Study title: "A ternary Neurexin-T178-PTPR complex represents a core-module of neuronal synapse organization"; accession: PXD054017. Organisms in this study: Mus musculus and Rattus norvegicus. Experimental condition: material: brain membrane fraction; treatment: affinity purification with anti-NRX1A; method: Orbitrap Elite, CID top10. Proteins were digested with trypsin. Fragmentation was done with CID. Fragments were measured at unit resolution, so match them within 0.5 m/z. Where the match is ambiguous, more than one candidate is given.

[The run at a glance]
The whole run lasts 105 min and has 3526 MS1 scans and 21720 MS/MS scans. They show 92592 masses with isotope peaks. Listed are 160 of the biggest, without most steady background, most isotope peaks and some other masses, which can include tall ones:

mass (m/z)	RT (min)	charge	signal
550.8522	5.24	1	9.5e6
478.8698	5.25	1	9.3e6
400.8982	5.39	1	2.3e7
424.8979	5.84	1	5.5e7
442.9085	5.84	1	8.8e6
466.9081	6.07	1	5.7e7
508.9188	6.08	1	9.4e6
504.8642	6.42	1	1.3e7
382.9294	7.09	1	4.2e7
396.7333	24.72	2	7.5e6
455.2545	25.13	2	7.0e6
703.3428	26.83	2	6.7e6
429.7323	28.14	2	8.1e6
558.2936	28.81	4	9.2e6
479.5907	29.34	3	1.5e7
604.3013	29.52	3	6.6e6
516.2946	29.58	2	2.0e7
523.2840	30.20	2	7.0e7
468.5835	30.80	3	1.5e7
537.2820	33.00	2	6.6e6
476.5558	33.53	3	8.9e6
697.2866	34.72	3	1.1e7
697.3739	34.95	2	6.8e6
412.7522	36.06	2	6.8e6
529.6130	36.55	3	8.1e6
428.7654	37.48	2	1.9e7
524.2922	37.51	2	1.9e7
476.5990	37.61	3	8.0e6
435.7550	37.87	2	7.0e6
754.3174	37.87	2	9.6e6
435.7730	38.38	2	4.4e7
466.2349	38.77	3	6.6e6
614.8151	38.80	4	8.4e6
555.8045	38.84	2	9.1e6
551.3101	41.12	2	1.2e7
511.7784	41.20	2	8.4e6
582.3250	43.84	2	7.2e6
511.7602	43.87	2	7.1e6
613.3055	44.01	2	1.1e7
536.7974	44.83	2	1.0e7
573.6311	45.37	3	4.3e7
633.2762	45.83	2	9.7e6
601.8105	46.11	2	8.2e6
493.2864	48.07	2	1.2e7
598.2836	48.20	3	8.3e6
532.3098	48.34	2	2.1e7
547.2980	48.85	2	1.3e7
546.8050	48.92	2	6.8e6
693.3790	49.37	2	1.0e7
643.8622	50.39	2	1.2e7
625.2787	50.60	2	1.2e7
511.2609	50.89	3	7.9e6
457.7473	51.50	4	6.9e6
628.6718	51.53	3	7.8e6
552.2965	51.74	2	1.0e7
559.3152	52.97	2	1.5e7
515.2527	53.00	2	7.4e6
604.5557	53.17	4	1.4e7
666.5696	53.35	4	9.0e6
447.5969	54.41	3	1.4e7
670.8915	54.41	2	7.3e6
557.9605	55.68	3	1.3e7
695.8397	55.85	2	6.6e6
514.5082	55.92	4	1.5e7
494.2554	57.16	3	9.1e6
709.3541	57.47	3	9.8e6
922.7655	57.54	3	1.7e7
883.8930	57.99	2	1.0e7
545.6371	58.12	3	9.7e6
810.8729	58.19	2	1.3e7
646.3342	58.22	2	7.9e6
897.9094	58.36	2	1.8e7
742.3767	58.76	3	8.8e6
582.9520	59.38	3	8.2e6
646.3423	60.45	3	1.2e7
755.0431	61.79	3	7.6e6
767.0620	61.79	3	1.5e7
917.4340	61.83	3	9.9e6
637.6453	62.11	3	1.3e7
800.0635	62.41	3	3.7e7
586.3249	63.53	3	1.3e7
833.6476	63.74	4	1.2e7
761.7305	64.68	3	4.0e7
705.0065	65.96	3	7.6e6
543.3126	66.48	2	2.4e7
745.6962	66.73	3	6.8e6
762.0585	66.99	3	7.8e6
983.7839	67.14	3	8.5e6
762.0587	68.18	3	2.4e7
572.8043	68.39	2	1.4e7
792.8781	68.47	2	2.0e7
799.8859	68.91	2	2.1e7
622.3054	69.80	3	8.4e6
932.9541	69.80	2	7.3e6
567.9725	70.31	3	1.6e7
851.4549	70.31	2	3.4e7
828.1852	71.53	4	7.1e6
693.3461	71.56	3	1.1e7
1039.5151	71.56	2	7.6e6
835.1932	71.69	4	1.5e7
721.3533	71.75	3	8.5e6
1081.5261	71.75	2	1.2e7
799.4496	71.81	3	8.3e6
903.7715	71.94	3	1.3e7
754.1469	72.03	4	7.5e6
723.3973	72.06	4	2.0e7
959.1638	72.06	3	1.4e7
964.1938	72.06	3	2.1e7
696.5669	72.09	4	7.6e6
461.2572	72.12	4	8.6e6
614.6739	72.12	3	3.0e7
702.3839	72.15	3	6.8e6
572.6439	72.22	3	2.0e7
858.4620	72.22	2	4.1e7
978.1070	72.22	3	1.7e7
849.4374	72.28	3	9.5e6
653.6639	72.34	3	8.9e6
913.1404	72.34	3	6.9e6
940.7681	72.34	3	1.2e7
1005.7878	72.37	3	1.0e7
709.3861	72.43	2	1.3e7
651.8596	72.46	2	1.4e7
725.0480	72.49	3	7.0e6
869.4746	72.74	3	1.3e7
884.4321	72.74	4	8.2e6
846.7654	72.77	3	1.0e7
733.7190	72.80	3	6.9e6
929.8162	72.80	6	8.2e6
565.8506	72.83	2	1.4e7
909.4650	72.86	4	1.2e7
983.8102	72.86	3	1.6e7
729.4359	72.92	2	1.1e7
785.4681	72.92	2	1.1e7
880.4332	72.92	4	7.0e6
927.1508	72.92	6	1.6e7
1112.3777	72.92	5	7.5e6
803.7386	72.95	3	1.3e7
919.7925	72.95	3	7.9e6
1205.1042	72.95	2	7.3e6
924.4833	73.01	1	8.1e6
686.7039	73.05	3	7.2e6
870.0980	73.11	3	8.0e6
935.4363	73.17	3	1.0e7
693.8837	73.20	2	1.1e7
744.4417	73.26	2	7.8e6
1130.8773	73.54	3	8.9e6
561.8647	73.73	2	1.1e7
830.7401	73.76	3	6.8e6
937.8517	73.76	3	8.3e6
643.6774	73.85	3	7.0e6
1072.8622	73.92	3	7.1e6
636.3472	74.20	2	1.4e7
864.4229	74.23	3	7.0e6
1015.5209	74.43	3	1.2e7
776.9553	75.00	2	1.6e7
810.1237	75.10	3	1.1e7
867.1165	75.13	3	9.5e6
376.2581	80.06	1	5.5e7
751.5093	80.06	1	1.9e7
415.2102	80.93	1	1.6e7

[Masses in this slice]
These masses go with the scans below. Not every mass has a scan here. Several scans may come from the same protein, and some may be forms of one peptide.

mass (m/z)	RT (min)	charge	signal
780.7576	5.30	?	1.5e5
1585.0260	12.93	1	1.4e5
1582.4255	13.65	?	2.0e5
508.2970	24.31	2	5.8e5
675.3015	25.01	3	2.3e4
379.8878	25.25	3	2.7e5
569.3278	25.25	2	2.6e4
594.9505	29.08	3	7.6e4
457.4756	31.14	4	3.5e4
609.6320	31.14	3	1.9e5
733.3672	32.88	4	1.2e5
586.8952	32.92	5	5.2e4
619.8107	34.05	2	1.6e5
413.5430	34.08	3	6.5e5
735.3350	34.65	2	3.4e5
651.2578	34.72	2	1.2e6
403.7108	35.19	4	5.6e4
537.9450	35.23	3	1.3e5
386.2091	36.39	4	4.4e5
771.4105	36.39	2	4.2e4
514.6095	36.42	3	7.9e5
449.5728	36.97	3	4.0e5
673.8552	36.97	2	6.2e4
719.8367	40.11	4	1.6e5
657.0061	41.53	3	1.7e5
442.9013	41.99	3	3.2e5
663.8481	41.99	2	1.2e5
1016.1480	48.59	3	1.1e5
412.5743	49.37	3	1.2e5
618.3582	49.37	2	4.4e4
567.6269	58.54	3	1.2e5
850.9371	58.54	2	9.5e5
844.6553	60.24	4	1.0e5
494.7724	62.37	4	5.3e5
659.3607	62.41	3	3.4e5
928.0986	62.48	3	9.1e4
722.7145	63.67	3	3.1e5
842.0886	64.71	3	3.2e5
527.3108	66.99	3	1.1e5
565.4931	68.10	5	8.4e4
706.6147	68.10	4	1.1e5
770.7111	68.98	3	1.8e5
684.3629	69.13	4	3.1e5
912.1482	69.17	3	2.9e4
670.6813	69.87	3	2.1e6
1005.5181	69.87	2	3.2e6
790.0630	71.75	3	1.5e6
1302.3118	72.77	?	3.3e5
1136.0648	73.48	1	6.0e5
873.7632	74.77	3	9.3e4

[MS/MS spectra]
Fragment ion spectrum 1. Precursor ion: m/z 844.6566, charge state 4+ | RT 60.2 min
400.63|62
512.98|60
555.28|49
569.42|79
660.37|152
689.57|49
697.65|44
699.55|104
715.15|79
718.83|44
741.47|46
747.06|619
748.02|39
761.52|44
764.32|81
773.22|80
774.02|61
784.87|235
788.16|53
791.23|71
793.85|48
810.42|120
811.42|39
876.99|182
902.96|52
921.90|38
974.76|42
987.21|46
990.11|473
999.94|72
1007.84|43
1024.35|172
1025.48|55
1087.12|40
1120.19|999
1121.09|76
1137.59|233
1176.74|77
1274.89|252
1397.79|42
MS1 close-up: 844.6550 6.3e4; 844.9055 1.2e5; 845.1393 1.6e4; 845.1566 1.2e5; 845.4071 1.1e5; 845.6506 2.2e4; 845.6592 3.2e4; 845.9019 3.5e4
Explained peaks: b11++ (569.42) | y20+++ (660.37) | b13++ (699.55) | b7+ (715.15) | y22+++ (747.06) | y23+++ (784.87) | y7-H2O+ (791.23) | b8-H2O+ (810.42) | b8-H2O+ isotope (811.42) | y18++ (876.99) | y20++ (990.11) | b10+ (1024.35) | b10+ isotope (1025.48) | y22++ (1120.19) | b11+ (1137.59) | y23++ (1176.74) | y25++ or b26-H2O++ (1274.89)
Peptide call: HTSQGM(+15.99)GIPVLPYPEPAEPGGHGGPSTFGLDTR
How sure: probable
Protein: Protein turtle homolog B (Igsf9b, E9PZ19)

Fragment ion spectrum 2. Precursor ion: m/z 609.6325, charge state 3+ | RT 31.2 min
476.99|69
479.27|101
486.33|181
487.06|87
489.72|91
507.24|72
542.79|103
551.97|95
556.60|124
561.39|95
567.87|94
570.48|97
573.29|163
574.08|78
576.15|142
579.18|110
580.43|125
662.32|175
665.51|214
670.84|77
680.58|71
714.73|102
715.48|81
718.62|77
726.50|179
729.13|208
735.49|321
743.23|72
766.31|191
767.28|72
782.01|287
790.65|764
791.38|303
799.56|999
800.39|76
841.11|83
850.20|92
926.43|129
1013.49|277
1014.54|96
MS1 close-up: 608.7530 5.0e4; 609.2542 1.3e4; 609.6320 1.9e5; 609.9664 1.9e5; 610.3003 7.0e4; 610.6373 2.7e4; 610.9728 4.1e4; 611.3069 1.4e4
Explained peaks: y4+ (479.27) | y8++ (507.24) | y9++ (542.79) | y11++ (670.84) | y12++ (735.49) | b6+ (743.23) | y6+ (766.31) | y6+ isotope (767.28) | y13++ (799.56) | b14++ (841.11) | y7+ (926.43) | y8+ (1013.49) | y8+ isotope (1014.54)
Peptide call: TKQEQQASC(+57.02)TWFGKK
How sure: confident
Protein: Peripheral plasma membrane protein CASK (Cask, O70589)

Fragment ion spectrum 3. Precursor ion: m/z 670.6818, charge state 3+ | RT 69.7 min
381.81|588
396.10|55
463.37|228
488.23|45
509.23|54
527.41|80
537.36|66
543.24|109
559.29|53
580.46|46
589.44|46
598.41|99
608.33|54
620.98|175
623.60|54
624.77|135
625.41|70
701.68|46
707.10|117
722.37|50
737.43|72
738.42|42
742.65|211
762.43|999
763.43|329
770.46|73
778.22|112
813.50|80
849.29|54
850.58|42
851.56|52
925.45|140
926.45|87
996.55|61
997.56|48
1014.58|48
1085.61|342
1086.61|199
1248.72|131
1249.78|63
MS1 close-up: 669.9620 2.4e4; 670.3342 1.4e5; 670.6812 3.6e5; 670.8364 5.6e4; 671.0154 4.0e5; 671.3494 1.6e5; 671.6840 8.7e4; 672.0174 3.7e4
Explained peaks: y8++ (381.81) | y9++ or y4-NH3+ (463.37) | b6+ (527.41) | y5+ (537.36) | b12++ (543.24) | b7-H2O+ (580.46) | b7+ (598.41) | y6+ (608.33) | y12++ (620.98) | b13++ (624.77) | y14++ (707.10) | b16++ (737.43) | y15++ (742.65) | y8+ (762.43) | y8+ isotope (763.43) | b9+ (770.46) | y16++ (778.22) | y17++ (813.50) | y9+ (925.45) | y9+ isotope (926.45) | b11+ (1014.58) | b12+ (1085.61) | b12+ isotope (1086.61) | b13+ (1248.72) | b13+ isotope (1249.78)
Peptide call: LSLAAAAGDPFAYPGAGGLYK
How sure: confident
Protein: SRC kinase signaling inhibitor 1 (Srcin1, A0A571BDG0)

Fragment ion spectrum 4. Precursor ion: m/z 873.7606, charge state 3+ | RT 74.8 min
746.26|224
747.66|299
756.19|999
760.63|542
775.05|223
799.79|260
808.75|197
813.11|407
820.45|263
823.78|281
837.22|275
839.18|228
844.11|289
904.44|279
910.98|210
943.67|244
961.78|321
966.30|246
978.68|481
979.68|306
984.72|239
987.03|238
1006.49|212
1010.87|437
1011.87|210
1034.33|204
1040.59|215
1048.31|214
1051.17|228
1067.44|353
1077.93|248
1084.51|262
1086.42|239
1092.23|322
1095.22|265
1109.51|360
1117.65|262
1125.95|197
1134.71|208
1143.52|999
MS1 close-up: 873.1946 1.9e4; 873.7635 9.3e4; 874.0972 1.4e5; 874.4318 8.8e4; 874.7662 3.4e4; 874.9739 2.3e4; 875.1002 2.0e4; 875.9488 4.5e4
Explained peaks: b13++ (756.19) | y7+ (760.63) | y9+ (978.68) | y9+ isotope (979.68) | b17++ (987.03) | b18++ (1051.17) | y10+ (1109.51) | b20++ (1143.52)
Peptide call: NSLNYFKEELSNAMSMIQAITSK
How sure: probable
Protein: Rho guanine nucleotide exchange factor 33 (Arhgef33, Q8BW86)

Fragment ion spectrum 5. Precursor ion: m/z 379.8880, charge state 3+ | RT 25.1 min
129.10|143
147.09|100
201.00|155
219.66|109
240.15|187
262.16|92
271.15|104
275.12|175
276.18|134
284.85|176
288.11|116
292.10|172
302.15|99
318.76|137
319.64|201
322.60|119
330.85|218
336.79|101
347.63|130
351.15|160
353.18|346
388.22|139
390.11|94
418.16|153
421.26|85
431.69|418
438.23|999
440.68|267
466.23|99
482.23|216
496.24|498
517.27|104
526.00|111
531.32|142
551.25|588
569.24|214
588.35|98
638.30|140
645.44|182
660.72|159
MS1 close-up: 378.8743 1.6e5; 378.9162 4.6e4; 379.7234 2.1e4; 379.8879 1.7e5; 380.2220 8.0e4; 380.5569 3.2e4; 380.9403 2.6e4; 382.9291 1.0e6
Explained peaks: y1+ (147.09) | b2-H2O+ (240.15) | y2+ (275.12) | y5++ (319.64) | y3+ (438.23) | y7++ (440.68) | b8++ (496.24) | y4+ (551.25) | y5+ (638.30)
Peptide call: EKELSLYKK
How sure: confident
Protein: Protein turtle homolog B (Igsf9b, E9PZ19)

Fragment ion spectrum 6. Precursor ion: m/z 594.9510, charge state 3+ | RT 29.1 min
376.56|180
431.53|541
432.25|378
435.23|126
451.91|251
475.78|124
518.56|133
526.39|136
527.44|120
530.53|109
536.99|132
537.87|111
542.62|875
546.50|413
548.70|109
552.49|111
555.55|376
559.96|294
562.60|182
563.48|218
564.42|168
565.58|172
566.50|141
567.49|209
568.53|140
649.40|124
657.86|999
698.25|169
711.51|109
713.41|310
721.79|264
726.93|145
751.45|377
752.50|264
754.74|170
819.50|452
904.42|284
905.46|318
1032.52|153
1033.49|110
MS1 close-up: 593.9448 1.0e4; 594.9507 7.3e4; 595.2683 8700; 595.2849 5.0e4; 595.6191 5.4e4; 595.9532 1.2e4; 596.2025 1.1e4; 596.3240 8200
Explained peaks: y4+ (526.39) | b13+++ (546.50) | b9++ (565.58) | b11++ (698.25) | y11++ (721.79) | y6+ (751.45) | b12++ (754.74) | b7+ (904.42) | b8+ (1032.52) | b8+ isotope (1033.49)
Peptide call: (-17.03)-QTEQYRDQPQHLEK
How sure: confident
Protein: Pleckstrin homology domain-containing family A member 7 (Plekha7, Q3UIL6)

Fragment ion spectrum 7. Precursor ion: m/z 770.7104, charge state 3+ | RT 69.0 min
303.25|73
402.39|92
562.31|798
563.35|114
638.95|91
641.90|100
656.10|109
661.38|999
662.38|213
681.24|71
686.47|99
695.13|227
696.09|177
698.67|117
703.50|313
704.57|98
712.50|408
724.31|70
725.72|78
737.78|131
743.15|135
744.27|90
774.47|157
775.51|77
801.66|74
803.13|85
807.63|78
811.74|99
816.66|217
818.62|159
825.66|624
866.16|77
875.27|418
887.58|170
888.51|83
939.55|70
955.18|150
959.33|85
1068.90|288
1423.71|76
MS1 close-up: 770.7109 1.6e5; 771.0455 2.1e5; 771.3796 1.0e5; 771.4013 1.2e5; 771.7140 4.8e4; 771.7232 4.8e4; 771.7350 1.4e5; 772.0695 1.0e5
Explained peaks: y2+ (303.25) | y3+ (402.39) | y4+ (562.31) | y4+ isotope (563.35) | b10++ (656.10) | y5+ (661.38) | y5+ isotope (662.38) | b11-H2O++ (703.50) | b11++ (712.50) | y6+ (774.47) | y6+ isotope (775.51) | b13-H2O++ (816.66) | b13++ (825.66) | b14-H2O++ (866.16) | b14++ (875.27) | y7+ (887.58) | y7+ isotope (888.51) | b15++ (955.18) | b17++ (1068.90) | b11+ (1423.71)
Peptide call: FTEQEHPDYYLLLVC(+57.02)VQR
How sure: probable
Protein: Rho guanine nucleotide exchange factor 33 (Arhgef33, Q8BW86)

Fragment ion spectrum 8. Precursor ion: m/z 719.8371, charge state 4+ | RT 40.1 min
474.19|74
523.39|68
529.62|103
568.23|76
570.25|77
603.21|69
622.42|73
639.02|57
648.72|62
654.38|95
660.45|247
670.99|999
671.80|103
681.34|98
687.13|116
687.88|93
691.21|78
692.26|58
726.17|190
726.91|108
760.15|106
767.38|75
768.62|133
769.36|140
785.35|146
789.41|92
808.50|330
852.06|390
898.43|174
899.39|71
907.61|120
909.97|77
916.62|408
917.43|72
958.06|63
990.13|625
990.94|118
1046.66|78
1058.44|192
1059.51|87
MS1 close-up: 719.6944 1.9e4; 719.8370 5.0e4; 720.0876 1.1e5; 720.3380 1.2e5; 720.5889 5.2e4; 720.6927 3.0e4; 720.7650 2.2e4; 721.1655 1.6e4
Explained peaks: y4+ (474.19) | b9++ (523.39) | y9++ (529.62) | b5+ (570.25) | y5+ (603.21) | y17+++ (660.45) | y12++ (670.99) | b6-NH3+ (681.34) | b13-H2O++ or b13-NH3++ (760.15) | b7-H2O+ (767.38) | b7+ (785.35) | y6+ (789.41) | y14++ (808.50) | y15++ (852.06) | b8+ (898.43) | b8+ isotope (899.39) | y16-H2O++ (907.61) | b16++ (909.97) | y16++ (916.62) | y17++ (990.13) | y18++ (1046.66) | y9+ (1058.44) | y9+ isotope (1059.51)
Peptide call: KGQQQQSLM(+15.99)ESM(+15.99)QPGKPGDWELEGR
How sure: confident
Protein: Rho guanine nucleotide exchange factor 33 (Arhgef33, Q8BW86)

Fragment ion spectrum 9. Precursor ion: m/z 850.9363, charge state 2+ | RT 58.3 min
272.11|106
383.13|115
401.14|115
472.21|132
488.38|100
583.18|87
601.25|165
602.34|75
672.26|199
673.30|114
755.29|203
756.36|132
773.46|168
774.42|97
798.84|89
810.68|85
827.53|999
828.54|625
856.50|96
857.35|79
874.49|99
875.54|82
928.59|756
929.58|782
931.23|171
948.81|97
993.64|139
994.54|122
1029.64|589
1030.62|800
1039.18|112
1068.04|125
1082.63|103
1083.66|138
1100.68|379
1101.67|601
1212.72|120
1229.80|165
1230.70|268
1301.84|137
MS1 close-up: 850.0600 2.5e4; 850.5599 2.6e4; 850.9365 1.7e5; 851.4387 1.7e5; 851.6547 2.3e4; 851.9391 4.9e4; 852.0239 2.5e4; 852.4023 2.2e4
Explained peaks: b3+ (272.11) | b4-H2O+ (383.13) | b4+ (401.14) | b5+ (472.21) | y4+ (488.38) | b6-H2O+ (583.18) | b6+ (601.25) | b6+ isotope (602.34) | b7+ (672.26) | b7+ isotope (673.30) | b8-H2O+ (755.29) | b8+ (773.46) | b8+ isotope (774.42) | y7+ (827.53) | y7+ isotope (828.54) | b9-H2O+ (856.50) | b9+ (874.49) | y8+ (928.59) | y9+ (1029.64) | y10-H2O+ (1082.63) | y10-NH3+ (1083.66) | y10+ (1100.68) | y11-NH3+ (1212.72) | y11+ (1229.80)
Peptide call: AEAEAEATTPIELISR
How sure: confident
Protein: Protein turtle homolog B (Igsf9b, E9PZ19)

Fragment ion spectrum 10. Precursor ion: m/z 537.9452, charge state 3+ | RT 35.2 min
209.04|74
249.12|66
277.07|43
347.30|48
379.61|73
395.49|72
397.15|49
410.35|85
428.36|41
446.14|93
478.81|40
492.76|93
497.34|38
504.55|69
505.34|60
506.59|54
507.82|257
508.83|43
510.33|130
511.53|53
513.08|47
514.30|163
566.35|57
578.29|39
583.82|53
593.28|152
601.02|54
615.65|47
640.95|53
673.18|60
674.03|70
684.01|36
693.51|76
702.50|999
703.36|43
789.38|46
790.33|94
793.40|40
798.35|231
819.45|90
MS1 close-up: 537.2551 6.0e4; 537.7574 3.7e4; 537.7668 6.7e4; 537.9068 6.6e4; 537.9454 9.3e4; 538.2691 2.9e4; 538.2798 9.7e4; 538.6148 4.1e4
Explained peaks: b2+ (209.04) | y3+ (347.30) | b7++ (397.15) | y7++ (410.35) | y4+ (446.14) | b9++ (510.33) | y13+++ (514.30) | b10++ (583.82) | y5+ (593.28) | y11++ (674.03) | b12++ (684.01) | y12++ (702.50) | b7+ (793.40) | y7+ (819.45)
Peptide call: AHGLREEPEFVTAR
How sure: confident
Protein: Protein turtle homolog B (Igsf9b, E9PZ19)

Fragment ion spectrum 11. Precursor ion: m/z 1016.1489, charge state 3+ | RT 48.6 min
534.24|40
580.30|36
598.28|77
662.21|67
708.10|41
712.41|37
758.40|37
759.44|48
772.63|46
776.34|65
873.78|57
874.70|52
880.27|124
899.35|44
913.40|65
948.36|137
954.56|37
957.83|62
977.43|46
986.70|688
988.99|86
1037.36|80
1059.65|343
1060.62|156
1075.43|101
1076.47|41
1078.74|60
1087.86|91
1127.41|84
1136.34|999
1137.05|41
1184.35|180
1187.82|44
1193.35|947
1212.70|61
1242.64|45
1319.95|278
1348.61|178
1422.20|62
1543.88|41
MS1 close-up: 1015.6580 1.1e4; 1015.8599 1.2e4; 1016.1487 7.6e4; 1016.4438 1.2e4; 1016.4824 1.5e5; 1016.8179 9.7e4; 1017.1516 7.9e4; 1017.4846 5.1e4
Explained peaks: b7+ (662.21) | y13++ (708.10) | b8-H2O+ (758.40) | b8-NH3+ (759.44) | y14++ (772.63) | b8+ (776.34) | y25+++ (880.27) | y26+++ (899.35) | y27+++ (948.36) | y18++ (986.70) | y19++ (1037.36) | y10+ (1059.65) | y10+ isotope (1060.62) | b11+ (1075.43) | b11+ isotope (1076.47) | y20++ (1087.86) | y21-H2O++ or y21-NH3++ (1127.41) | y21++ (1136.34) | y22-H2O++ (1184.35) | y11+ (1187.82) | y22++ (1193.35) | y23++ (1242.64) | y25++ (1319.95) | y26++ (1348.61) | y14+ (1543.88)
Peptide call: GM(+15.99)M(+15.99)GPGVNPTTPESDENLKPSLSAEIQSK
How sure: probable
Protein: Rho guanine nucleotide exchange factor 33 (Arhgef33, Q8BW86)

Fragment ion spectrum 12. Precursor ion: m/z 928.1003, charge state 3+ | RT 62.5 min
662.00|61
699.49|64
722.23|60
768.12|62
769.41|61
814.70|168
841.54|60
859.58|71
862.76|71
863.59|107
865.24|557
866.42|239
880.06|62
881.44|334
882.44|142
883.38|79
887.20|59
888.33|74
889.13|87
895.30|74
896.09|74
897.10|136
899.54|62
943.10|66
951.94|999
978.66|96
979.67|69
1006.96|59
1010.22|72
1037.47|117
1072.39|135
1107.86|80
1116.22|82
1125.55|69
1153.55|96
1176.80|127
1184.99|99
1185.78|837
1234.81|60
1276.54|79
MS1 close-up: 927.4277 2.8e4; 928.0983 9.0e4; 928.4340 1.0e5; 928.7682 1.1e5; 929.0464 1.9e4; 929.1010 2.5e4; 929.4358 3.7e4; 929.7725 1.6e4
Explained peaks: y14++ (859.58) | b9-H2O+ (863.59) | y7+ (865.24) | y7+ isotope (866.42) | b9+ (881.44) | b9+ isotope (882.44) | b10+ or y8+ (978.66) | y19++ (1072.39) | y9+ (1125.55) | y21++ (1184.99) | y22++ (1234.81)
Peptide call: SINVPEAGLPSDDFTNM(+15.99)LPSQNYEK
How sure: probable
Protein: Rho guanine nucleotide exchange factor 33 (Arhgef33, Q8BW86)

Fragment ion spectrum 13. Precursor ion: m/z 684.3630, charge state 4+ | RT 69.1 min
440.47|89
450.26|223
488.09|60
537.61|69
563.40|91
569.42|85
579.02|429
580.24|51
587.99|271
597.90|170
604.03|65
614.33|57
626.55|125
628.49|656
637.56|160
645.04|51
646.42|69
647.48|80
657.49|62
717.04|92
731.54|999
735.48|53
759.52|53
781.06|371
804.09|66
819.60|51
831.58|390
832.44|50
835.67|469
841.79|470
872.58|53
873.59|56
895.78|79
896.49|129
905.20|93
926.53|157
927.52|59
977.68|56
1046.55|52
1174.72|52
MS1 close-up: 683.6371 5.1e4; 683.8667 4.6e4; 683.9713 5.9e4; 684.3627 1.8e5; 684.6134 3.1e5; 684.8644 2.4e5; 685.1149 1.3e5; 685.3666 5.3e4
Explained peaks: y7++ (440.47) | y11+++ (450.26) | y12+++ (488.09) | b5+ (569.42) | b10++ (587.99) | y9++ or y15-H2O+++ (597.90) | y10++ (626.55) | b11-H2O++ (628.49) | b11++ (637.56) | y18-H2O+++ or y18-NH3+++ (717.04) | y12++ (731.54) | a7+ (735.48) | y13++ (781.06) | y14++ (831.58) | y21+++ (841.79) | y15++ (905.20) | b8+ (926.53) | b8+ isotope (927.52) | y16-H2O++ (977.68) | b10+ (1174.72)
Peptide call: LVLKDPPYFTVLPGWEYRQEAGR
How sure: confident
Protein: Protein turtle homolog B (Igsf9b, E9PZ19)

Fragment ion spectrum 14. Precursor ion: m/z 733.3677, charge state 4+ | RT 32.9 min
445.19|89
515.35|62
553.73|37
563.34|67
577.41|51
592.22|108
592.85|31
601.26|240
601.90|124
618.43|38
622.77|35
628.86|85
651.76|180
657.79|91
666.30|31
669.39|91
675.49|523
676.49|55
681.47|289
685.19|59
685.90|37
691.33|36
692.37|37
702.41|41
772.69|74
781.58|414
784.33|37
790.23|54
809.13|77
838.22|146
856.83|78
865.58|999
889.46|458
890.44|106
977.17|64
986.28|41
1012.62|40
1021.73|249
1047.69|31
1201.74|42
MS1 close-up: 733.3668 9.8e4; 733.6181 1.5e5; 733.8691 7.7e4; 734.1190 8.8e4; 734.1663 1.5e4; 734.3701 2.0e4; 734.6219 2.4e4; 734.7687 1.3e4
Explained peaks: y8++ (445.19) | y5+ (563.34) | y12++ (601.26) | b12++ (618.43) | b20+++ (628.86) | b21+++ or b13-H2O++ (657.79) | b22-H2O+++ (675.49) | b22+++ (681.47) | y6+ (691.33) | b14++ (702.41) | b16++ (781.58) | b27+++ (838.22) | b18++ (865.58) | y8+ (889.46) | b21++ (986.28) | b22++ (1021.73) | y10+ (1047.69) | y12+ (1201.74)
Peptide call: KAQKEEHGAQAGPASAPAPGSAPTQGSPFR
How sure: probable
Protein: Rho guanine nucleotide exchange factor 33 (Arhgef33, Q8BW86)

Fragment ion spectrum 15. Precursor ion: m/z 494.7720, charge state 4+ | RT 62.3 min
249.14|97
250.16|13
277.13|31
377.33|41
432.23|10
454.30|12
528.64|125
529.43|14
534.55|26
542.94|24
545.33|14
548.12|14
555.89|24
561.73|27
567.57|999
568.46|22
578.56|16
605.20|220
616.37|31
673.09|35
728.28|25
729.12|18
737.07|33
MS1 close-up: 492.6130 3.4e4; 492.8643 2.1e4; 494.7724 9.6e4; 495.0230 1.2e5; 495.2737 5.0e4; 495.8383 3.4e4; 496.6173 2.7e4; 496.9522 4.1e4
Explained peaks: a2+ (249.14) | b2+ (277.13) | y6++ (377.33) | y13-H2O+++ or y13-NH3+++ (528.64) | y13+++ (534.55) | b9++ (555.89) | y14+++ (567.57) | y15+++ (605.20) | y5+ (616.37) | y11++ (673.09) | y12++ (737.07)
Peptide call: YLVQQHLDLLHALQER
How sure: confident
Protein: Rho guanine nucleotide exchange factor 33 (Arhgef33, Q8BW86)

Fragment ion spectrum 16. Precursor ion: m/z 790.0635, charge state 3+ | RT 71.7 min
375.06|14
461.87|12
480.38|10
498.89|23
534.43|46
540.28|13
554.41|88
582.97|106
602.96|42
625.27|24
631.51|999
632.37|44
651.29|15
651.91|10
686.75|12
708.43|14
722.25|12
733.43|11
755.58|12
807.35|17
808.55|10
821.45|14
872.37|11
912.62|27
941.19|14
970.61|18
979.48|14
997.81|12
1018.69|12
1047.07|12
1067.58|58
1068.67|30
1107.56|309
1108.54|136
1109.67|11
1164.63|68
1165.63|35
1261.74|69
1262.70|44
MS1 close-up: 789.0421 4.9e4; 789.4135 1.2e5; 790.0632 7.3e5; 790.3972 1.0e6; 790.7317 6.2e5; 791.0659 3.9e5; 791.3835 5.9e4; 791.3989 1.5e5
Explained peaks: y8++ (534.43) | b10++ (554.41) | y9++ (582.97) | b11++ (602.96) | b5+ (625.27) | y10++ (631.51) | y8+ (1067.58) | y8+ isotope (1068.67) | b10+ (1107.56) | b10+ isotope (1108.54) | y9+ (1164.63) | y9+ isotope (1165.63) | y10+ (1261.74) | y10+ isotope (1262.70)
Peptide call: C(+57.02)DVIHPVTGQPPPYVVEWFK
How sure: confident
Protein: Protein turtle homolog B (Igsf9b, E9PZ19)

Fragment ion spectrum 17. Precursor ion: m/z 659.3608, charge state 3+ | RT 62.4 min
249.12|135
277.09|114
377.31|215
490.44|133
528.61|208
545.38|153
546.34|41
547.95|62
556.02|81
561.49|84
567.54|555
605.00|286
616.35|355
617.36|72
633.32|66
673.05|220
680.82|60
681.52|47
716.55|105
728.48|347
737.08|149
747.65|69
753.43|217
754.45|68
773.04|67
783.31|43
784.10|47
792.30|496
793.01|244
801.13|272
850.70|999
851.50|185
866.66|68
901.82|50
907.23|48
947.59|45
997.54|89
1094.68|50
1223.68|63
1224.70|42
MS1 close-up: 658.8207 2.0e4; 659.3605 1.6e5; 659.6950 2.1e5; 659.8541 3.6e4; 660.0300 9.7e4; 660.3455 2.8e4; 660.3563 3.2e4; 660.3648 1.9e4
Same neutral mass as scan 15, in a different charge state and at about the same time. Shared peaks include scan 15's b2+, b9++, y5+, y6++, y11++, y12++ and y14+++.
Explained peaks: a2+ (249.12) | b2+ (277.09) | y6++ (377.31) | y8++ or b8-H2O++ (490.44) | y13-H2O+++ or y13-NH3+++ (528.61) | y4+ (545.38) | y4+ isotope (546.34) | y9++ (547.95) | b9++ (556.02) | y14+++ (567.54) | y5+ (616.35) | y5+ isotope (617.36) | y11++ (673.05) | b11++ (680.82) | b12++ (716.55) | y12++ (737.08) | y6+ (753.43) | y6+ isotope (754.45) | b13++ (773.04) | y13++ (801.13) | y14++ (850.70) | y7+ (866.66) | b15++ (901.82) | y15++ (907.23) | b8+ (997.54) | y9+ (1094.68) | b10+ (1223.68) | b10+ isotope (1224.70)
Peptide call: YLVQQHLDLLHALQER
How sure: confident
Protein: Rho guanine nucleotide exchange factor 33 (Arhgef33, Q8BW86)

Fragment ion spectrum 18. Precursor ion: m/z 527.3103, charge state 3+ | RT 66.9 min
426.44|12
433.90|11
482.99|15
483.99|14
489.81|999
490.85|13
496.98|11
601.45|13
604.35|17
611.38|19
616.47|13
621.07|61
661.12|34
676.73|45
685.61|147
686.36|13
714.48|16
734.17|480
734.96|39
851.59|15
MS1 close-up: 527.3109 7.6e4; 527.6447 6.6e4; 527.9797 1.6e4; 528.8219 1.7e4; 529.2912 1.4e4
Explained peaks: y12+++ (489.81) | y10++ (621.07) | b11++ (661.12) | y11-H2O++ (676.73) | y11++ (685.61) | y12++ (734.17)
Peptide call: IPEYLIHLQNVLK
How sure: confident
Protein: Rho guanine nucleotide exchange factor 33 (Arhgef33, Q8BW86)

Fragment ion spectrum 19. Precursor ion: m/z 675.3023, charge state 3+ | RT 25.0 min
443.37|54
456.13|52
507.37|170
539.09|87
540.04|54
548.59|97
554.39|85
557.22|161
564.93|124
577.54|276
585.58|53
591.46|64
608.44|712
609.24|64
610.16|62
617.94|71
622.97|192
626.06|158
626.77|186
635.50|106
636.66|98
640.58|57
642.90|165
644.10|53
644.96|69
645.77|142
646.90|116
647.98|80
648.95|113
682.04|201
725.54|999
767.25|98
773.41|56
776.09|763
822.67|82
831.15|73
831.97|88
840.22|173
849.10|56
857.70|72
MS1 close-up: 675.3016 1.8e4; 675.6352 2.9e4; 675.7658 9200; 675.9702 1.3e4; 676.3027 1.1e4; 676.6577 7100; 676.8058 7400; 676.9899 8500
Explained peaks: y7++ (443.37) | b4-H2O+ (456.13) | y8++ (507.37) | b5-H2O+ (557.22) | y9++ (564.93) | y10++ (608.44) | y11++ (682.04) | y12++ (725.54) | y13++ (776.09) | y14++ (840.22)
Peptide call: ESEQTSFSDQNPRQDQK
How sure: confident
Protein: Rho guanine nucleotide exchange factor 33 (Arhgef33, Q8BW86)

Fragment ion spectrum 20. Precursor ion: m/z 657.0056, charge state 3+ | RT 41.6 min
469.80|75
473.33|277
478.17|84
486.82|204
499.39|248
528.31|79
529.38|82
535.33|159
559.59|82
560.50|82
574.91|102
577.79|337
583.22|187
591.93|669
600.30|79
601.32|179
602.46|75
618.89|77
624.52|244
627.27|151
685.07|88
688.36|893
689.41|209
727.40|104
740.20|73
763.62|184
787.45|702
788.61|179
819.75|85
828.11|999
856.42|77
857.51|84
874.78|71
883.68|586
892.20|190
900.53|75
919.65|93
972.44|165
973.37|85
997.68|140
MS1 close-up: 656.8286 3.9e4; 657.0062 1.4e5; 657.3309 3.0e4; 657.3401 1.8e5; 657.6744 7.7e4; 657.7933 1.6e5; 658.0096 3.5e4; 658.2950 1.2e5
Explained peaks: y4+ (473.33) | b7++ (486.82) | y9++ (499.39) | b8++ (535.33) | b9++ (591.93) | b4+ (600.30) | y5+ (601.32) | y5+ isotope (602.46) | b11++ (685.07) | y6+ (688.36) | y6+ isotope (689.41) | y13++ (763.62) | y7+ (787.45) | y7+ isotope (788.61) | y14++ (828.11) | y15++ (892.20) | y8+ (900.53) | b7+ (972.44) | b7+ isotope (973.37) | y9+ (997.68)
Peptide call: WQERPM(+15.99)QPLVSQGQLR
How sure: confident
Protein: Protein turtle homolog B (Igsf9b, E9PZ19)

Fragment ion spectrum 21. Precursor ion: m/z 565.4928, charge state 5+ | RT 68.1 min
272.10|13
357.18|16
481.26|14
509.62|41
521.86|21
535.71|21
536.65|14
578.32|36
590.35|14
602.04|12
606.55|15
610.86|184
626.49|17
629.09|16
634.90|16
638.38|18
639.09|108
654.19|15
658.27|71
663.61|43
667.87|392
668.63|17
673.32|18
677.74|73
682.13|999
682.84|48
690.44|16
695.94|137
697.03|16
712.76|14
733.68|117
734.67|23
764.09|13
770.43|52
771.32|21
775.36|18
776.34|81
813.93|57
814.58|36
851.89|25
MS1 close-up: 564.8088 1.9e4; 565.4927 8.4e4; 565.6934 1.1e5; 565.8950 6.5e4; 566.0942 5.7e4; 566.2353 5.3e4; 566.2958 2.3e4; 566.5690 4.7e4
Explained peaks: y16+++ (658.27) | y18+++ (733.68) | y19+++ (776.34) | y20+++ (813.93)
Peptide call: VGDIIQIISKDDHNWWQGKLENSK
How sure: probable
Protein: Peripheral plasma membrane protein CASK (Cask, O70589)

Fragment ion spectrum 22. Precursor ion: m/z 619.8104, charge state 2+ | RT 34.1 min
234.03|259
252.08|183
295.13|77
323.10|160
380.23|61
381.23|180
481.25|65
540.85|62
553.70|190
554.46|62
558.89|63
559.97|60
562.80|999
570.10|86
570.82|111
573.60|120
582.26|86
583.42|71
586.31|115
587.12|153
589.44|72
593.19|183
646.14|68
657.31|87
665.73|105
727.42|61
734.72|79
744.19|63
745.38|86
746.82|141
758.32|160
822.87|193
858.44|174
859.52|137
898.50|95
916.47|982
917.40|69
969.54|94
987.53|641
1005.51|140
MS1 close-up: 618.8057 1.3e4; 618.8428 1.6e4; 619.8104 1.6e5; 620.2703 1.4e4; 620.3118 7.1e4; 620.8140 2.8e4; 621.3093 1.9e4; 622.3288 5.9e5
Explained peaks: b3-H2O+ or y2+ (234.03) | b3+ (252.08) | a4+ (295.13) | b4+ (323.10) | b5+ (380.23) | y3+ (381.23) | b6+ (481.25) | y10++ (562.80) | b7+ (582.26) | y5+ (657.31) | b8-H2O+ (727.42) | b8+ (745.38) | y6+ (758.32) | b9+ (858.44) | y8-H2O+ (898.50) | y8+ (916.47) | y8+ isotope (917.40) | y9-H2O+ (969.54) | y9+ (987.53) | b10+ (1005.51)
Peptide call: GGHAGTTYIFSK
How sure: confident
Protein: Neurexin-1-beta (Nrxn1, P0DI97)

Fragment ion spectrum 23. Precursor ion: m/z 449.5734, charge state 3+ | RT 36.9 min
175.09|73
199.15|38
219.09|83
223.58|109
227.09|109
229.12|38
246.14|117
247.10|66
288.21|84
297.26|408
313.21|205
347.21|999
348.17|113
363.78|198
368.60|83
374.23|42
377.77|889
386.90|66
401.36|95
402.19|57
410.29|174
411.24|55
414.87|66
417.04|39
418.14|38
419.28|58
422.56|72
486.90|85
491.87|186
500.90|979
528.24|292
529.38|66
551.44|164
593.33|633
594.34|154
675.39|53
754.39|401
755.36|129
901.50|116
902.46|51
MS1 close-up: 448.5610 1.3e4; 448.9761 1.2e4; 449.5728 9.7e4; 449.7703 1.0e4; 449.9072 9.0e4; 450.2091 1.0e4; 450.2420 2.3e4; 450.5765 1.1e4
Compared with scan 10, the neutral mass is about 265.12 Da lighter. The peaks in common include that scan's y3+, y5+ and y7++. Moved by the same mass, divided by the ion's charge: that scan's b7+ to 528.24 (b4+ here), b9++ to 377.77 (b6++ here), b12++ to 551.44 (b9++ here).
Explained peaks: y1+ (175.09) | y4++ (223.58) | y2-NH3+ (229.12) | y2+ (246.14) | y5-H2O++ (288.21) | y5++ (297.26) | b5++ (313.21) | y3+ (347.21) | b6-H2O++ (368.60) | b6++ (377.77) | y7-H2O++ (401.36) | y7++ (410.29) | b8-H2O++ (491.87) | b8++ (500.90) | b4+ (528.24) | b4+ isotope (529.38) | b9++ (551.44) | y5+ (593.33) | y5+ isotope (594.34) | b6+ (754.39) | b6+ isotope (755.36) | b7+ (901.50) | b7+ isotope (902.46)
Peptide call: LREEPEFVTAR
How sure: confident
Protein: Protein turtle homolog B (Igsf9b, E9PZ19)

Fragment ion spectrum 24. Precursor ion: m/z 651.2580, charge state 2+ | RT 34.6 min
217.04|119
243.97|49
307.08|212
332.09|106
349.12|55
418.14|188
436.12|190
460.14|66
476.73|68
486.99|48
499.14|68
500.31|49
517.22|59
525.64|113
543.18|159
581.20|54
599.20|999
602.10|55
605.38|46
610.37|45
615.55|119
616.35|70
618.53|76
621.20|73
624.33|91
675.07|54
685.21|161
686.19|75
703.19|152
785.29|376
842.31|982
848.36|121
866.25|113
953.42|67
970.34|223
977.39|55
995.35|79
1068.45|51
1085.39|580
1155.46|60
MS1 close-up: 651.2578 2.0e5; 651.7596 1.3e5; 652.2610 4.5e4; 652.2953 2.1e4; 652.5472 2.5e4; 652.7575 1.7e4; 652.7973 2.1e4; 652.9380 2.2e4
Explained peaks: b2+ (217.04) | y2+ (307.08) | b3+ (332.09) | y3-H2O+ (418.14) | y3+ (436.12) | b4+ (460.14) | y7-H2O++ (476.73) | b5-H2O+ (499.14) | b5+ (517.22) | y8++ (543.18) | y4-H2O+ (581.20) | y4+ (599.20) | b6-H2O+ (685.21) | b6+ (703.19) | y5+ (785.29) | y6+ (842.31) | b7-H2O+ (848.36) | b7+ (866.25) | y7-NH3+ (953.42) | y7+ (970.34) | b8-H2O+ (977.39) | b8+ (995.35) | y8-NH3+ (1068.45) | y8+ (1085.39) | b9+ (1155.46)
Peptide call: SEDQGWYEC(+57.02)K
How sure: confident
Protein: Protein turtle homolog B (Igsf9b, E9PZ19)

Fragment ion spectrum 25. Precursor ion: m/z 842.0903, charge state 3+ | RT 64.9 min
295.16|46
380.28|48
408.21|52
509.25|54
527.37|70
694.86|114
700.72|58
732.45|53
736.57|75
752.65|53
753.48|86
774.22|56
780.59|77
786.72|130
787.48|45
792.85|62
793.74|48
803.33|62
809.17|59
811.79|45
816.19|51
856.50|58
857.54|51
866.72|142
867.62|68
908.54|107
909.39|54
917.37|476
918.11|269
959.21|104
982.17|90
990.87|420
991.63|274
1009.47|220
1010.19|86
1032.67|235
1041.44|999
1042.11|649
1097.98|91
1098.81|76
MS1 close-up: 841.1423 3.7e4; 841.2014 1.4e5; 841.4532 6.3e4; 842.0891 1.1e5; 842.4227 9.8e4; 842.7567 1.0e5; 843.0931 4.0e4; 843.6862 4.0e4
Explained peaks: y6++ (380.28) | b6-H2O+ (527.37) | y18+++ (694.86) | y12++ (700.72) | y14++ (786.72) | y7+ (856.50) | y15++ (866.72) | y16++ (917.37) | y17++ (990.87) | y18++ (1041.44) | y19++ (1097.98)
Peptide call: EGGSITM(+15.99)TC(+57.02)TAFGNPKPIVTWLK
How sure: probable
Protein: Protein turtle homolog B (Igsf9b, E9PZ19)

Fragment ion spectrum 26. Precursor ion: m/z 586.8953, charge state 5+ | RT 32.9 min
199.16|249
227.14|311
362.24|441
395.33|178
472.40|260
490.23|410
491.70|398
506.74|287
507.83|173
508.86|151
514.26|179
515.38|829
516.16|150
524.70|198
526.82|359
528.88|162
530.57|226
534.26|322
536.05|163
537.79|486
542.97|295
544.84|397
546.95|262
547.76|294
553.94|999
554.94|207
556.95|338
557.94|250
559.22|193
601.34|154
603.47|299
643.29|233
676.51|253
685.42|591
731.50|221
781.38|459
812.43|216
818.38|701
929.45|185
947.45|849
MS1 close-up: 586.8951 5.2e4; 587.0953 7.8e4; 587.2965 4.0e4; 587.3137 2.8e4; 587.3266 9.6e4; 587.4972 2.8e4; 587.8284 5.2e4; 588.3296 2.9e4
Explained peaks: b9++ (490.23) | b17+++ (553.94) | y12++ (601.34) | y14++ (685.42) | b16++ (781.38)
Peptide call: KAQKEEHGAQAGPASAPAPGSAPTQGSPFR
How sure: possible
Protein: Rho guanine nucleotide exchange factor 33 (Arhgef33, Q8BW86), if the peptide is right

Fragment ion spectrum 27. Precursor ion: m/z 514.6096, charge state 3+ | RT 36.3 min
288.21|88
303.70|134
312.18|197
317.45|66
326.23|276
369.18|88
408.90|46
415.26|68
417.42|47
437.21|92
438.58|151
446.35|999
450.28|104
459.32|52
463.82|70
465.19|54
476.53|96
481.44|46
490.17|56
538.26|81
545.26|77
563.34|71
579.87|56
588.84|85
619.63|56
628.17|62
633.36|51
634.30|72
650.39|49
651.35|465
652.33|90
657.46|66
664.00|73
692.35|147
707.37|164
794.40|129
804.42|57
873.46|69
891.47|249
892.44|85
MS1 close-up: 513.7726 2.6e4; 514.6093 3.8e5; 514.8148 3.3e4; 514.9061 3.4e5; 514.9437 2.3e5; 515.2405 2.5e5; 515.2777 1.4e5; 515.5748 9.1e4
Explained peaks: b6++ (326.23) | y8++ (446.35) | y3+ (450.28) | b10++ (490.17) | b5+ or y10++ (538.26) | y4-H2O+ (545.26) | y4+ (563.34) | b6-NH3+ (634.30) | y5+ (650.39) | b6+ (651.35) | b6+ isotope (652.33) | y12++ (664.00) | y6+ (707.37) | y7+ (794.40) | y8-H2O+ (873.46) | y8+ (891.47)
Peptide call: SKHNALPSGSLQFR
How sure: confident
Protein: Protein turtle homolog B (Igsf9b, E9PZ19)

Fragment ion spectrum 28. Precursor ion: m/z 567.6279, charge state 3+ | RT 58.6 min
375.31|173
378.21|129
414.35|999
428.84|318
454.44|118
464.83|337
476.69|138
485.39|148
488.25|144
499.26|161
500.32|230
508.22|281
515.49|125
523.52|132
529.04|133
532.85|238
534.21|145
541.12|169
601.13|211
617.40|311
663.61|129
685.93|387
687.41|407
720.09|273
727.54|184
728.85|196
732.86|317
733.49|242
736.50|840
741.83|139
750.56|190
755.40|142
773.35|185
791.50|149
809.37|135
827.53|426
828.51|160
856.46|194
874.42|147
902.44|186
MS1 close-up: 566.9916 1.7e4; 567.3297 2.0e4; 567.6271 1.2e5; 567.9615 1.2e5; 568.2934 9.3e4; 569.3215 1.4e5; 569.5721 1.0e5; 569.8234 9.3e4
Same neutral mass as scan 9, at another charge and at about the same time. The peaks in common include scan 9's b8+, b9+, y4+ and y7+.
Explained peaks: y3+ (375.31) | b8-H2O++ (378.21) | y7++ (414.35) | b9-H2O++ (428.84) | y8++ (464.83) | y4+ (488.25) | y9++ (515.49) | y5+ (617.40) | b8+ (773.35) | y7+ (827.53) | y7+ isotope (828.51) | b9+ (874.42)
Peptide call: AEAEAEATTPIELISR
How sure: confident
Protein: Protein turtle homolog B (Igsf9b, E9PZ19)

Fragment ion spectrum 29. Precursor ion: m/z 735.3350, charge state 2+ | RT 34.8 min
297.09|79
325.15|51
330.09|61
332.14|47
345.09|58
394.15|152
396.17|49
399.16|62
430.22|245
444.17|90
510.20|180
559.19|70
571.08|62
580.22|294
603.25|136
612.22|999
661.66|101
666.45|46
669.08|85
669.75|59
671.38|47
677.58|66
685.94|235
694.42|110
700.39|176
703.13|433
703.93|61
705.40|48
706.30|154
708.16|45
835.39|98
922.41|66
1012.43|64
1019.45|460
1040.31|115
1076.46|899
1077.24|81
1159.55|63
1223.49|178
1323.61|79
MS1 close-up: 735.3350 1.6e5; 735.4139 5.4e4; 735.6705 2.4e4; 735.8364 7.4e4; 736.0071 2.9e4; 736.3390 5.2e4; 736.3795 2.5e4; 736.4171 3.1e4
Explained peaks: b3+ (394.15) | y4+ (430.22) | y9++ (510.20) | y5+ (559.19) | y11-H2O++ (603.25) | y11++ (612.22) | y12++ (661.66) | y6+ (706.30) | y7+ (835.39) | y8+ (922.41) | a9+ (1012.43) | y9+ (1019.45) | b9+ (1040.31) | y10+ (1076.46) | y11+ (1223.49) | b12+ (1323.61)
Peptide call: FVM(+15.99)GPSEM(+15.99)EPSVK
How sure: confident
Protein: Protein turtle homolog B (Igsf9b, E9PZ19)

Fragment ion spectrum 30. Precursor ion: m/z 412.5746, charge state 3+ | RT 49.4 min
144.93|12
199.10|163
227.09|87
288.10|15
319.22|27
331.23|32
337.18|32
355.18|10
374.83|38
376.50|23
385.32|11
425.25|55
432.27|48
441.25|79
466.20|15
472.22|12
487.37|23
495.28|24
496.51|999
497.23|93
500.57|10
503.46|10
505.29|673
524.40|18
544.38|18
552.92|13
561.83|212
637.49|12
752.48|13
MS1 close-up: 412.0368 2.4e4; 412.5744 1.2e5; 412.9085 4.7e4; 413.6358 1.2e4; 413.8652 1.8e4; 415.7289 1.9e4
Explained peaks: a2+ (199.10) | b2+ (227.09) | y5++ (319.22) | y3+ (425.25) | y7-H2O++ (432.27) | y7++ (441.25) | y8-H2O++ (496.51) | y8-NH3++ (497.23) | y8++ (505.29) | y9++ (561.83) | y6+ (752.48)
Peptide call: LLQEDLVHIR
How sure: confident
Protein: Pleckstrin homology domain-containing family A member 7 (Plekha7, Q3UIL6)

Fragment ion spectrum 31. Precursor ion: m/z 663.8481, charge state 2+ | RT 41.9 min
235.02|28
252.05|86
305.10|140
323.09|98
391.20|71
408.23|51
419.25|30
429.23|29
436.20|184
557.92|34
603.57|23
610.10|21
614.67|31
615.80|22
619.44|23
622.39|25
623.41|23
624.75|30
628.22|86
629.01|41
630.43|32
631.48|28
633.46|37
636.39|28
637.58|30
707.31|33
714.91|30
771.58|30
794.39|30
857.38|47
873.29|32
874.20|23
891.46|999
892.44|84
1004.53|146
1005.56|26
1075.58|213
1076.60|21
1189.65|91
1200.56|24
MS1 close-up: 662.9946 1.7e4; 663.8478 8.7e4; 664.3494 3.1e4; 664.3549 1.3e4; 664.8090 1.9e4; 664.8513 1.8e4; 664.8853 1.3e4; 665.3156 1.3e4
Against scan 27, the neutral mass is about 215.13 Da lighter. Recurring here: that scan's y6+, y7+ and y8+. Moved by the same mass: that scan's b6+ to 436.20 (b4+ here).
Explained peaks: b2-NH3+ (235.02) | b2+ (252.05) | b3-H2O+ or y2-NH3+ (305.10) | b3+ (323.09) | a4+ (408.23) | b4-NH3+ (419.25) | b4+ (436.20) | y6+ (707.31) | y7+ (794.39) | y8+ (891.46) | y8+ isotope (892.44) | y9+ (1004.53) | y10+ (1075.58) | y10+ isotope (1076.60) | y11+ (1189.65)
Peptide call: HNALPSGSLQFR
How sure: confident
Protein: Protein turtle homolog B (Igsf9b, E9PZ19)

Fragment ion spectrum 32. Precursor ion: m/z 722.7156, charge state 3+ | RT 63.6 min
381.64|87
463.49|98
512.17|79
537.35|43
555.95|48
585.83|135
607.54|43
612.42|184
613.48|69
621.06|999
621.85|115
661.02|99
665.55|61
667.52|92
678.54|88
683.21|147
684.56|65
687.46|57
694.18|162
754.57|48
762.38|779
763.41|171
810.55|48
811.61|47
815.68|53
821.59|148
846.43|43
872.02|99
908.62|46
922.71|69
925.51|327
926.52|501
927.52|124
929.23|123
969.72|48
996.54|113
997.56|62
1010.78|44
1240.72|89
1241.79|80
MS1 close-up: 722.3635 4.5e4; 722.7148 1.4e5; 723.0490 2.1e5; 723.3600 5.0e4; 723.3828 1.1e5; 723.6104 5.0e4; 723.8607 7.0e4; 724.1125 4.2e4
Relative to scan 3, this peptide measures about 156.10 Da heavier. Recurring here: that scan's y5+, y8+, y8++, y9+ and y12++. Moved by the same mass, divided by the ion's charge: that scan's b7+ to 754.57 (b8+ here), b9+ to 926.52 (b10+ here), b16++ to 815.68 (b17++ here).
Explained peaks: y8++ (381.64) | y9++ (463.49) | b11++ (512.17) | y5+ (537.35) | b12++ (585.83) | b6+ (612.42) | b6+ isotope (613.48) | y12++ (621.06) | y13++ (678.54) | b8+ (754.57) | y8+ (762.38) | y8+ isotope (763.41) | b17++ (815.68) | y9+ (925.51) | b10+ (926.52) | b10+ isotope (927.52) | b20++ (929.23) | y10+ (996.54) | y10+ isotope (997.56) | b21++ (1010.78) | y12+ (1240.72) | y12+ isotope (1241.79)
Peptide call: RLSLAAAAGDPFAYPGAGGLYK
How sure: confident
Protein: SRC kinase signaling inhibitor 1 (Srcin1, A0A571BDG0)

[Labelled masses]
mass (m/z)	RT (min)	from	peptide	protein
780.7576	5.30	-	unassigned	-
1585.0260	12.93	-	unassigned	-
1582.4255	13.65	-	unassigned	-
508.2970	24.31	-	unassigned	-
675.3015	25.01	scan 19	ESEQTSFSDQNPRQDQK	Arhgef33
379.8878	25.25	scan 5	EKELSLYKK	Igsf9b
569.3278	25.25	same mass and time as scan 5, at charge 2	EKELSLYKK	Igsf9b
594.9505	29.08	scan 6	(-17.03)-QTEQYRDQPQHLEK	Plekha7
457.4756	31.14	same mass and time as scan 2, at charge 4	TKQEQQASC(+57.02)TWFGKK	Cask
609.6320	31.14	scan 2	TKQEQQASC(+57.02)TWFGKK	Cask
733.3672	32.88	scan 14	KAQKEEHGAQAGPASAPAPGSAPTQGSPFR	Arhgef33
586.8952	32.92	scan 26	KAQKEEHGAQAGPASAPAPGSAPTQGSPFR (uncertain)	Arhgef33, if the peptide is right
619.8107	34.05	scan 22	GGHAGTTYIFSK	Nrxn1
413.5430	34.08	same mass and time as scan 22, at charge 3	GGHAGTTYIFSK	Nrxn1
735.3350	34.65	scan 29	FVM(+15.99)GPSEM(+15.99)EPSVK	Igsf9b
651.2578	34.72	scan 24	SEDQGWYEC(+57.02)K	Igsf9b
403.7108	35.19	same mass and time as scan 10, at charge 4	AHGLREEPEFVTAR	Igsf9b
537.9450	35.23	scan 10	AHGLREEPEFVTAR	Igsf9b
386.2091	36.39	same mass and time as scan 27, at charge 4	SKHNALPSGSLQFR	Igsf9b
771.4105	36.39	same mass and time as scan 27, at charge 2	SKHNALPSGSLQFR	Igsf9b
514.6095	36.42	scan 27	SKHNALPSGSLQFR	Igsf9b
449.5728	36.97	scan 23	LREEPEFVTAR	Igsf9b
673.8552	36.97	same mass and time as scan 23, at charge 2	LREEPEFVTAR	Igsf9b
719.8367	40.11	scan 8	KGQQQQSLM(+15.99)ESM(+15.99)QPGKPGDWELEGR	Arhgef33
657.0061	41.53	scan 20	WQERPM(+15.99)QPLVSQGQLR	Igsf9b
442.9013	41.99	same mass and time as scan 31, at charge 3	HNALPSGSLQFR	Igsf9b
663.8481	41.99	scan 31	HNALPSGSLQFR	Igsf9b
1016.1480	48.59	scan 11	GM(+15.99)M(+15.99)GPGVNPTTPESDENLKPSLSAEIQSK	Arhgef33
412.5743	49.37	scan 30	LLQEDLVHIR	Plekha7
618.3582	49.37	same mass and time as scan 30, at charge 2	LLQEDLVHIR	Plekha7
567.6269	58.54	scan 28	AEAEAEATTPIELISR	Igsf9b
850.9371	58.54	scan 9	AEAEAEATTPIELISR	Igsf9b
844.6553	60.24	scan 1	HTSQGM(+15.99)GIPVLPYPEPAEPGGHGGPSTFGLDTR	Igsf9b
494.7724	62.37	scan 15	YLVQQHLDLLHALQER	Arhgef33
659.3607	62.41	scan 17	YLVQQHLDLLHALQER	Arhgef33
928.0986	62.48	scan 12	SINVPEAGLPSDDFTNM(+15.99)LPSQNYEK	Arhgef33
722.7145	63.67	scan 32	RLSLAAAAGDPFAYPGAGGLYK	Srcin1
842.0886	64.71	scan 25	EGGSITM(+15.99)TC(+57.02)TAFGNPKPIVTWLK	Igsf9b
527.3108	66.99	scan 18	IPEYLIHLQNVLK	Arhgef33
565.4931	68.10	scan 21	VGDIIQIISKDDHNWWQGKLENSK	Cask
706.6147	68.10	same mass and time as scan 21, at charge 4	VGDIIQIISKDDHNWWQGKLENSK	Cask
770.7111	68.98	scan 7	FTEQEHPDYYLLLVC(+57.02)VQR	Arhgef33
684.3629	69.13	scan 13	LVLKDPPYFTVLPGWEYRQEAGR	Igsf9b
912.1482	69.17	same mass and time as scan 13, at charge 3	LVLKDPPYFTVLPGWEYRQEAGR	Igsf9b
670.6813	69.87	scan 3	LSLAAAAGDPFAYPGAGGLYK	Srcin1
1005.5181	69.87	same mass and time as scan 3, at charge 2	LSLAAAAGDPFAYPGAGGLYK	Srcin1
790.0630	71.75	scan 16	C(+57.02)DVIHPVTGQPPPYVVEWFK	Igsf9b
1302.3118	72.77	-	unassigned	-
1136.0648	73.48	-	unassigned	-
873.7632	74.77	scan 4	NSLNYFKEELSNAMSMIQAITSK	Arhgef33

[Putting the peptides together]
- Scans 1, 5, 9, 10, 13, 16, 20, 23, 24, 25, 27, 28, 29 and 31: 13 peptides of Protein turtle homolog B (Igsf9b, E9PZ19). These scans cover residues 23-36, 45-64, 105-114, 153-175, 414-436, 463-476, 814-822, 837-852, 858-870 and 1121-1169 of its 1328 residues.
- Scans 2 and 21: 2 peptides of Peripheral plasma membrane protein CASK (Cask, O70589). These scans cover residues 642-665 and 690-704 of its 926 residues.
- Scans 3 and 32: 2 peptides of SRC kinase signaling inhibitor 1 (Srcin1, A0A571BDG0). These scans cover residues 408-429 of its 1225 residues.
- Scans 4, 7, 8, 11, 12, 14, 15, 17, 18 and 19: 9 peptides of Rho guanine nucleotide exchange factor 33 (Arhgef33, Q8BW86). These scans cover residues 74-96, 122-176, 192-220, 323-338, 407-437, 528-552 and 804-820 of its 850 residues. Scan 26 may belong here too.
- Scans 6 and 30: 2 peptides of Pleckstrin homology domain-containing family A member 7 (Plekha7, Q3UIL6). These scans cover residues 729-742 and 749-758 of its 1118 residues.